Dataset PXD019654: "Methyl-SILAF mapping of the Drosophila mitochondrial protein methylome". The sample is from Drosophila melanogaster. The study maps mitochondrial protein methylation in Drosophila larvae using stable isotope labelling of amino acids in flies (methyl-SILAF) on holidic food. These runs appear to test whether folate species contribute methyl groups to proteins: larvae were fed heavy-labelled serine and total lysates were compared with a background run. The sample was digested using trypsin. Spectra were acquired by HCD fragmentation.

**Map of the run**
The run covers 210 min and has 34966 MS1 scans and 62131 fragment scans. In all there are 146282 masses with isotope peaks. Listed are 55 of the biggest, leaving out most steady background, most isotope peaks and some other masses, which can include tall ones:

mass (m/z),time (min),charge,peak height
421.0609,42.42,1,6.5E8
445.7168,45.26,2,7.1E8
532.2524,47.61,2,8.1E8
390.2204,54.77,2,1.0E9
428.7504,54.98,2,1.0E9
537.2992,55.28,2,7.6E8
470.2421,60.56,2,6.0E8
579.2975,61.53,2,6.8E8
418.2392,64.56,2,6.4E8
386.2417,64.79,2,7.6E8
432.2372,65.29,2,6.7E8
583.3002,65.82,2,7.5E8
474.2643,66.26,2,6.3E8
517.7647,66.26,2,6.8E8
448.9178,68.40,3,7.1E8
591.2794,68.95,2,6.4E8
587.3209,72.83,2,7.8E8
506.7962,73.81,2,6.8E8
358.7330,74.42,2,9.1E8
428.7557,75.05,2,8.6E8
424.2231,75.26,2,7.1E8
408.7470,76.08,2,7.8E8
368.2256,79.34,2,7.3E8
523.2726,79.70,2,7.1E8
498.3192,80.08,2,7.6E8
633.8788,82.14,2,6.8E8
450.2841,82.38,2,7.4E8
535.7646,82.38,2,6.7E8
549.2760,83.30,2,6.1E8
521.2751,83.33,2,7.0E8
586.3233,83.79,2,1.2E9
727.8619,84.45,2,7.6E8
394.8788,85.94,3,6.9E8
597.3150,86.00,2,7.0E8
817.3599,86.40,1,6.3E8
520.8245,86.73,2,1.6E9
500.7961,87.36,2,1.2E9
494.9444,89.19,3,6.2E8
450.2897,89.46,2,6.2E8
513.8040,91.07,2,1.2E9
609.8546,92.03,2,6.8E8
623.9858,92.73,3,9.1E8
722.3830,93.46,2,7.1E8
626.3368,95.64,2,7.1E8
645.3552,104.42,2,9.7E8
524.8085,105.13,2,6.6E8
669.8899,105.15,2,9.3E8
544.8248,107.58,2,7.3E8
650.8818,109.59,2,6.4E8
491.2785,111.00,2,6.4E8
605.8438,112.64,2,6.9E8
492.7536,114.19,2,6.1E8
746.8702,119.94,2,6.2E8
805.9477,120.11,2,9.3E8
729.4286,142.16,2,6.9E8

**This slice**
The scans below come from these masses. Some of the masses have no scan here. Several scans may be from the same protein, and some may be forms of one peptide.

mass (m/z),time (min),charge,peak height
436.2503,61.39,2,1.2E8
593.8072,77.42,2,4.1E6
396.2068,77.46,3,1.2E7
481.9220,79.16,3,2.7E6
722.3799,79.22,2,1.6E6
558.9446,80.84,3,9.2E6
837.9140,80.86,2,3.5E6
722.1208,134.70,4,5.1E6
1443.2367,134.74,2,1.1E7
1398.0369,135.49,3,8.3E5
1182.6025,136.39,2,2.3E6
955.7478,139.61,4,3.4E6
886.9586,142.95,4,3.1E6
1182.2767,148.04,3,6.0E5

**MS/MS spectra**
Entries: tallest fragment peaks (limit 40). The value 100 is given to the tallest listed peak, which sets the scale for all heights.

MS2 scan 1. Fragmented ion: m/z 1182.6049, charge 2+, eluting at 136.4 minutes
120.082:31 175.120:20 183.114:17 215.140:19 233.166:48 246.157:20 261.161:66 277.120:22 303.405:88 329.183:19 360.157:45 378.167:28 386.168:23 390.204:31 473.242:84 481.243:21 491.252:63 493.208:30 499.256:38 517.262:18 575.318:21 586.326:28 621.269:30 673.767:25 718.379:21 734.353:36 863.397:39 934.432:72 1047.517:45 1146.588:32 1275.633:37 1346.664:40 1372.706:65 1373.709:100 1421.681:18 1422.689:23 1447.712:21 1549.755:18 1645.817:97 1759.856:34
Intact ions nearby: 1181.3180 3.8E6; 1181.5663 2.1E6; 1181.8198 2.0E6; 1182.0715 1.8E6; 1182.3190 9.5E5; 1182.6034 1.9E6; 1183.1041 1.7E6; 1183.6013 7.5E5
Best candidate: IFETINPTTAEVIAEIQC(cam)ADK with an M+1 precursor (confident)
Marked peaks: F immonium = 120.08 | int(TI) = 215.14 | a2 = 233.17 | b2 = 261.16 | int(FE) = 277.12 | int(TIN) = 329.18 | int(FET-H2O) = 360.16 | int(FET) = 378.17 | b3 = 390.20 | b4-H2O = 473.24 | b4 = 491.25 | y4 = 493.21 | b5-H2O = 586.33 | y5 = 621.27 | b6 = 718.38 | y6 = 734.35 | y7 = 863.40 | y8 = 934.43 | y9 = 1047.52 | y10 = 1146.59 | y11 = 1275.63 | y12 = 1346.66 | y13 = 1447.71 | y15 = 1645.82 | y16 = 1759.86

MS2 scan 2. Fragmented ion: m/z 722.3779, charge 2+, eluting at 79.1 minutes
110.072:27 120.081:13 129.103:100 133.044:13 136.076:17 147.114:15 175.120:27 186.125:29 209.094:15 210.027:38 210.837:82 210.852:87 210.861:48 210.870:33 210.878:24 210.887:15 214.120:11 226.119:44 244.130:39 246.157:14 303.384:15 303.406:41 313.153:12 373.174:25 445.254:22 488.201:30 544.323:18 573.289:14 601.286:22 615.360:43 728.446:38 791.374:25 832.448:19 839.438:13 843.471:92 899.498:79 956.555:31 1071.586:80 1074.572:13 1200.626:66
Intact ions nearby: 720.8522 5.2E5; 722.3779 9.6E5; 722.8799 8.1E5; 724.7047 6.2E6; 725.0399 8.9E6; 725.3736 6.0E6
Best candidate: DKEDIDIAVQAAR (confident)
Marked peaks: y1 = 175.12 | b2-H2O = 226.12 | b2 = 244.13 | y2 = 246.16 | b3 = 373.17 | y4 = 445.25 | b4 = 488.20 | y5 = 544.32 | a5 = 573.29 | b5 = 601.29 | y6 = 615.36 | y7 = 728.45 | y8 = 843.47 | y9 = 956.56 | y10 = 1071.59 | y11 = 1200.63

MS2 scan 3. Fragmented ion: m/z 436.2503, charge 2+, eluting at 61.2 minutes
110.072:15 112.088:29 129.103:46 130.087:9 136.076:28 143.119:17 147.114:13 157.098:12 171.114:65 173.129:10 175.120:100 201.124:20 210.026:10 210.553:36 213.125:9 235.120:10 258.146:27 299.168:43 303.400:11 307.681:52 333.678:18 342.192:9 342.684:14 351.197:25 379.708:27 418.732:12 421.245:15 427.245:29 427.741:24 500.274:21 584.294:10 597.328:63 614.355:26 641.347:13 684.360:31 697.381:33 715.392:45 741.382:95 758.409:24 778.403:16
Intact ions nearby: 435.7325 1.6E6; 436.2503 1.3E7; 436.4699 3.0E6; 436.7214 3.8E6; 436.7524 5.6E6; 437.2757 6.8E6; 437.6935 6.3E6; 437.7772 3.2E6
Best candidate: LGSPWRR (confident)
Marked peaks: R-NH3 immonium = 112.09 | a2 = 143.12 | b2 = 171.11 | y1 = 175.12 | b3 = 258.15 | y4-NH3++ = 299.17 | y4++ = 307.68 | y5-H2O++ = 342.19 | y5-NH3++ = 342.68 | y5++ = 351.20 | y6++ = 379.71 | precursor-H2O++ = 427.25 | precursor-NH3++ = 427.74 | y3-NH3 = 500.27 | y4-NH3 = 597.33 | y4 = 614.36 | y5-NH3 = 684.36 | b6 = 697.38 | y6-NH3 = 741.38 | y6 = 758.41

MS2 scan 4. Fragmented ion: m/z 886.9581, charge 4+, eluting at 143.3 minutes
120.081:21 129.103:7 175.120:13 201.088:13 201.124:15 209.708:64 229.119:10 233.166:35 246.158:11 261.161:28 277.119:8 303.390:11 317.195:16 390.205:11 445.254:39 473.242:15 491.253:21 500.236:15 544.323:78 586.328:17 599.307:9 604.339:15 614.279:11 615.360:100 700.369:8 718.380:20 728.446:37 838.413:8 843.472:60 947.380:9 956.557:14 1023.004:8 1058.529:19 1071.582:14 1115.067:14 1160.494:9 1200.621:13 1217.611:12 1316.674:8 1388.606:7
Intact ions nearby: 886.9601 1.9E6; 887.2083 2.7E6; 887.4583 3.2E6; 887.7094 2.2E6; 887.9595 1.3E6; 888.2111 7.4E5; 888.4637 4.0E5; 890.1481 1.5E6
Relative to scan 2, this peptide measures about 2101.06 Da heavier. Shared peaks include scan 2's y4, y5, y6, y7, y8, y9, y10 and y11.
Best candidate: IFETINPTTAEVIAEIQC(cam)ADKEDIDIAVQAAR (confident)
Marked peaks: F immonium = 120.08 | y1 = 175.12 | int(AE) = 201.09 | int(EV-CO) = 201.12 | int(EV) = 229.12 | a2 = 233.17 | y2 = 246.16 | b2 = 261.16 | int(FE) = 277.12 | y3 = 317.20 | b3 = 390.21 | y4 = 445.25 | b4-H2O = 473.24 | b4 = 491.25 | int(PTTAE) = 500.24 | y5 = 544.32 | b5-H2O = 586.33 | int(PTTAEV) = 599.31 | b5 = 604.34 | y6 = 615.36 | b6-H2O = 700.37 | b6 = 718.38 | y7 = 728.45 | y8 = 843.47 | y9 = 956.56 | y18++ = 1023.00 | y19++ = 1058.53 | y10 = 1071.58 | y20++ = 1115.07 | y11 = 1200.62 | b11 = 1217.61 | b12 = 1316.67

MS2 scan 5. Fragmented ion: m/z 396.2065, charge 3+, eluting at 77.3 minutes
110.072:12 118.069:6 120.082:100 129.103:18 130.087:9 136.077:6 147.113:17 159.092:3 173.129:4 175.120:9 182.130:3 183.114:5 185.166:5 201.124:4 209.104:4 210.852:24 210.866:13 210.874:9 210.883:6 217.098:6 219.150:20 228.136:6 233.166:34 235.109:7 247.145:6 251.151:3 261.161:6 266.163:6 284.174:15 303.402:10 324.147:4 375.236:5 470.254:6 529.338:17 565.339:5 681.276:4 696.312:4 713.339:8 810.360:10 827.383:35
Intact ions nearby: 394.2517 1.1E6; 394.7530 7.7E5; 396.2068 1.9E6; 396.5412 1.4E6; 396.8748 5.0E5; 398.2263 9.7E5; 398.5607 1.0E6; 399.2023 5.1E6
Best candidate: VFINNEWHK (confident)
Marked peaks: H immonium = 110.07 | F immonium = 120.08 | y1-H2O = 129.10 | y1-NH3 = 130.09 | y1 = 147.11 | W immonium = 159.09 | a2 = 219.15 | int(IN) = 228.14 | int(FI-CO) = 233.17 | b2 = 247.15 | int(FI) = 261.16 | y2-H2O = 266.16 | y2 = 284.17 | int(WH) = 324.15 | y3 = 470.25 | y5-NH3 = 696.31 | y5 = 713.34 | y6-NH3 = 810.36 | y6 = 827.38

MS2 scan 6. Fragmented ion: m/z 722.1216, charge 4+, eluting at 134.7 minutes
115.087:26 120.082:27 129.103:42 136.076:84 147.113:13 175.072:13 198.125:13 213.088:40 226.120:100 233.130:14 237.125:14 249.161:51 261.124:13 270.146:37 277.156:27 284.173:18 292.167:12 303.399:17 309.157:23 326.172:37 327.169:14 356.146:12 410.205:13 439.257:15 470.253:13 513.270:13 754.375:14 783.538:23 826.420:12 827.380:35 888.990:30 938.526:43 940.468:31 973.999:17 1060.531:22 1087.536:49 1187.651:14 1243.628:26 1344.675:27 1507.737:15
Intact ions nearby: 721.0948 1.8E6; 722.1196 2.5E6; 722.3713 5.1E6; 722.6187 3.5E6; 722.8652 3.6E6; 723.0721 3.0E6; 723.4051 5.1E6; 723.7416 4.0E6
Relative to scan 5, the neutral mass is about 1698.86 Da heavier. Shared peaks include that scan's y1, y2, y3 and y6.
Best candidate: SSLPQPQTTPDILYTGVFINNEWHK (fairly confident)
Marked peaks: F immonium = 120.08 | y1-H2O = 129.10 | Y immonium = 136.08 | y1 = 147.11 | b2 = 175.07 | b3-H2O = 270.15 | y2 = 284.17 | int(PQT-H2O) = 309.16 | int(PDI) = 326.17 | int(PQT) = 327.17 | int(PDIL) = 439.26 | y3 = 470.25 | b5 = 513.27 | y12++ = 754.38 | y6 = 827.38 | y8 = 1087.54 | y10 = 1243.63 | y11 = 1344.68 | y12 = 1507.74

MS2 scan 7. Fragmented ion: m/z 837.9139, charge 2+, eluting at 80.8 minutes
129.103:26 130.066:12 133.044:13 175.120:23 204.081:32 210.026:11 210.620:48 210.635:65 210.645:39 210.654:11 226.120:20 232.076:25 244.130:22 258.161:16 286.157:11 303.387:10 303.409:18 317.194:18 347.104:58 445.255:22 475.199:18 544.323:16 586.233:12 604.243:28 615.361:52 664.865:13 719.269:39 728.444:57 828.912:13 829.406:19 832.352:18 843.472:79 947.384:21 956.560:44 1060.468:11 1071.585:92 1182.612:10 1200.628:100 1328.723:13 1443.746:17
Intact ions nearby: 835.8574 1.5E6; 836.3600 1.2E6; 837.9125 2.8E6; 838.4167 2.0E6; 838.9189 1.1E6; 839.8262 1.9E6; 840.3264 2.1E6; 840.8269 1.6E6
Compared with scan 2, this peptide measures about 231.07 Da heavier. Shared peaks include scan 2's y4, y5, y6, y7, y8, y9, y10 and y11. Shifted by that mass: that scan's b2 to 475.20 (b4 here), b3 to 604.24 (b5 here), b4 to 719.27 (b6 here), b5 to 832.35 (b7 here).
Best candidate: C(cam)ADKEDIDIAVQAAR (confident)
Marked peaks: a1 = 133.04 | y1 = 175.12 | a2 = 204.08 | b2 = 232.08 | int(DK) = 244.13 | y3 = 317.19 | b3 = 347.10 | y4 = 445.26 | b4 = 475.20 | y5 = 544.32 | b5-H2O = 586.23 | b5 = 604.24 | y6 = 615.36 | y12++ = 664.87 | b6 = 719.27 | y7 = 728.44 | precursor-H2O++ = 828.91 | precursor-NH3++ = 829.41 | b7 = 832.35 | y8 = 843.47 | b8 = 947.38 | y9 = 956.56 | b9 = 1060.47 | y10 = 1071.59 | y11-H2O = 1182.61 | y11 = 1200.63 | y12 = 1328.72 | y13 = 1443.75

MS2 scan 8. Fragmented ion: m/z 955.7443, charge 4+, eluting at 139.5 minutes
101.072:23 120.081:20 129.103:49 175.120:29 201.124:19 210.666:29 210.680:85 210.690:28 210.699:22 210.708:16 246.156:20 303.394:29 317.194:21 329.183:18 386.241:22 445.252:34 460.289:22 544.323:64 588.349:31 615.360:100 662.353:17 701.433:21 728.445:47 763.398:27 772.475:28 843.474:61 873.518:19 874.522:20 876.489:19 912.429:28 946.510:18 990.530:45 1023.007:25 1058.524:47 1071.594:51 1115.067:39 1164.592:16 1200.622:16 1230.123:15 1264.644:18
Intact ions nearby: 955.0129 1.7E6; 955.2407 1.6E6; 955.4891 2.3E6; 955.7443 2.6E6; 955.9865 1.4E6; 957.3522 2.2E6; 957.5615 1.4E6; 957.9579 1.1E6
Best candidate: SGKIFETINPTTAEVIAEIQC(cam)ADKEDIDIAVQAAR with an M+3 precursor (confident)
Marked peaks: Q immonium = 101.07 | F immonium = 120.08 | y1 = 175.12 | y2 = 246.16 | y3 = 317.19 | int(TIN) = 329.18 | b4 = 386.24 | y4 = 445.25 | y5 = 544.32 | y6 = 615.36 | b6 = 662.35 | y7 = 728.45 | b7 = 763.40 | y8 = 843.47 | b8 = 876.49 | b9 = 990.53 | y18++ = 1023.01 | y19++ = 1058.52 | y10 = 1071.59 | y20++ = 1115.07 | y21++ = 1164.59 | y11 = 1200.62 | y23++ = 1264.64

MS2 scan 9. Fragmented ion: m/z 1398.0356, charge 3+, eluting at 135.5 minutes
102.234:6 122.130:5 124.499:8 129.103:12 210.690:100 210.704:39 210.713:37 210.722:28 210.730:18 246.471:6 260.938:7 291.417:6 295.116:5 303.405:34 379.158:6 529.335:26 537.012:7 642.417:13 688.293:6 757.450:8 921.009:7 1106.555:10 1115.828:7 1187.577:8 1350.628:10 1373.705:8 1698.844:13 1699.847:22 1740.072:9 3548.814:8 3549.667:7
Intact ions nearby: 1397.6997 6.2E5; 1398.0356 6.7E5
Best candidate: LADLM(ox)ERDQVYLASLETLDNGKPYSMSYNVDLPTAIK with an M+2 precursor (tentative); alternatively LADLM(ox)ERDQVYLASLETLDN(deam)GKPYSMSYNVDLPTAIK with an M+1 precursor (doubtful)
Marked peaks (best match): y1-H2O = 129.10 | y5 = 529.34 | y6 = 642.42 | y7 = 757.45 | b10 = 1187.58 | b11 = 1350.63 | y15 = 1698.84 | y15 isotope = 1699.85

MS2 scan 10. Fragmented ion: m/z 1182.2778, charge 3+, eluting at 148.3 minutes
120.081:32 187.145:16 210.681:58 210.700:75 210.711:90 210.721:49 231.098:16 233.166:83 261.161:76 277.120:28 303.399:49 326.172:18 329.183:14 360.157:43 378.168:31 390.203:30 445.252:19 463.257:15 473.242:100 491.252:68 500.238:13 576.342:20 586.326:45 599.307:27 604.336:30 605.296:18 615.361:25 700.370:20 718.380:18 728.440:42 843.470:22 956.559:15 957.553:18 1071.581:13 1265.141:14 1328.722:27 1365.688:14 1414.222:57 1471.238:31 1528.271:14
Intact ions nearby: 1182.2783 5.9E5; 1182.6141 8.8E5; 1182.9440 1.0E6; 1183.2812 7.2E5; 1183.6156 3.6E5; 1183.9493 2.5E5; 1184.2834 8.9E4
The same neutral mass as scan 4, in a different charge state, but 5 min later. The peaks in common include that scan's b5, b6, y4, y6, y7, y8, y9 and y10.
Best candidate: IFETINPTTAEVIAEIQC(cam)ADKEDIDIAVQAAR (fairly confident)
Marked peaks: F immonium = 120.08 | int(ET) = 231.10 | a2 = 233.17 | b2 = 261.16 | int(FE) = 277.12 | int(TIN) = 329.18 | int(FET-H2O) = 360.16 | int(FET) = 378.17 | b3 = 390.20 | y4 = 445.25 | a4 = 463.26 | b4-H2O = 473.24 | b4 = 491.25 | int(PTTAE) = 500.24 | a5 = 576.34 | b5-H2O = 586.33 | int(PTTAEV) = 599.31 | b5 = 604.34 | y6 = 615.36 | b6-H2O = 700.37 | b6 = 718.38 | y7 = 728.44 | y8 = 843.47 | y9 = 956.56 | y10 = 1071.58 | y12 = 1328.72 | y25++ = 1365.69 | y26++ = 1414.22 | y27++ = 1471.24

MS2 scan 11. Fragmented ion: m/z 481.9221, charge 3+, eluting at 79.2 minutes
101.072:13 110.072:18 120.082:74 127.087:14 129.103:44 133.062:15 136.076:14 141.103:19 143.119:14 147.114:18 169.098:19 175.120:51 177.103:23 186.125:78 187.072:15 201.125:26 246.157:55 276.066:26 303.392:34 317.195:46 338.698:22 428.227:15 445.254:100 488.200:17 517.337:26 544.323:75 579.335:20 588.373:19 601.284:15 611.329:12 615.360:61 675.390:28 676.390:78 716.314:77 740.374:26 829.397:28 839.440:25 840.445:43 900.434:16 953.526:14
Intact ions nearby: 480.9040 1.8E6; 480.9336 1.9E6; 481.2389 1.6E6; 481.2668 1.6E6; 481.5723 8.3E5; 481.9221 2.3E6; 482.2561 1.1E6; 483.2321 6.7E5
The same neutral mass as scan 2, at another charge and at about the same time. Shared peaks include that scan's b4, b5, y1, y2, y4, y5 and y6.
Best candidate: DKEDIDIAVQAAR (confident)
Marked peaks: Q immonium = 101.07 | y1 = 175.12 | y2 = 246.16 | y3 = 317.20 | y4-NH3 = 428.23 | y4 = 445.25 | b4 = 488.20 | y5 = 544.32 | b5 = 601.28 | y6 = 615.36 | b6 = 716.31 | b7 = 829.40 | b8 = 900.43

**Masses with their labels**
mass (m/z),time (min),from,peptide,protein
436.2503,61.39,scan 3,LGSPWRR,aldehyde dehydrogenase (NAD(+)) (Q4QPQ0)
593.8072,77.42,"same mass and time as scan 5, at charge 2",VFINNEWHK,aldehyde dehydrogenase (NAD(+)) (Q4QPQ0)
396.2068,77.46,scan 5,VFINNEWHK,aldehyde dehydrogenase (NAD(+)) (Q4QPQ0)
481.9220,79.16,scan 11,DKEDIDIAVQAAR,aldehyde dehydrogenase (NAD(+)) (Q4QPQ0)
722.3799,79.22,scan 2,DKEDIDIAVQAAR,aldehyde dehydrogenase (NAD(+)) (Q4QPQ0)
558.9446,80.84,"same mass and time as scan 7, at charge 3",C(cam)ADKEDIDIAVQAAR,aldehyde dehydrogenase (NAD(+)) (Q4QPQ0)
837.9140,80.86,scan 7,C(cam)ADKEDIDIAVQAAR,aldehyde dehydrogenase (NAD(+)) (Q4QPQ0)
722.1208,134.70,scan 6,SSLPQPQTTPDILYTGVFINNEWHK,aldehyde dehydrogenase (NAD(+)) (Q4QPQ0)
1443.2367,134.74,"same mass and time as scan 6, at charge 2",SSLPQPQTTPDILYTGVFINNEWHK,aldehyde dehydrogenase (NAD(+)) (Q4QPQ0)
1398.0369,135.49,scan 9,LADLM(ox)ERDQVYLASLETLDNGKPYSMSYNVDLPTAIK with an M+2 precursor (only a guess),"aldehyde dehydrogenase (NAD(+)) (Q4QPQ0), if the peptide is right"
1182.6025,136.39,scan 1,IFETINPTTAEVIAEIQC(cam)ADK with an M+1 precursor,aldehyde dehydrogenase (NAD(+)) (Q4QPQ0)
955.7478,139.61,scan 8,SGKIFETINPTTAEVIAEIQC(cam)ADKEDIDIAVQAAR with an M+3 precursor,aldehyde dehydrogenase (NAD(+)) (Q4QPQ0)
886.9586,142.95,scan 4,IFETINPTTAEVIAEIQC(cam)ADKEDIDIAVQAAR,aldehyde dehydrogenase (NAD(+)) (Q4QPQ0)
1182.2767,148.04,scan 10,IFETINPTTAEVIAEIQC(cam)ADKEDIDIAVQAAR,aldehyde dehydrogenase (NAD(+)) (Q4QPQ0)

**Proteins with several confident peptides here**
- Scans 1, 2, 3, 4, 5, 6, 7, 8, 10 and 11: 8 peptides of aldehyde dehydrogenase (NAD(+)) (Q4QPQ0). These scans cover residues 69-93, 96-130 and 135-141 of its 563 residues. Scan 9 may belong here too.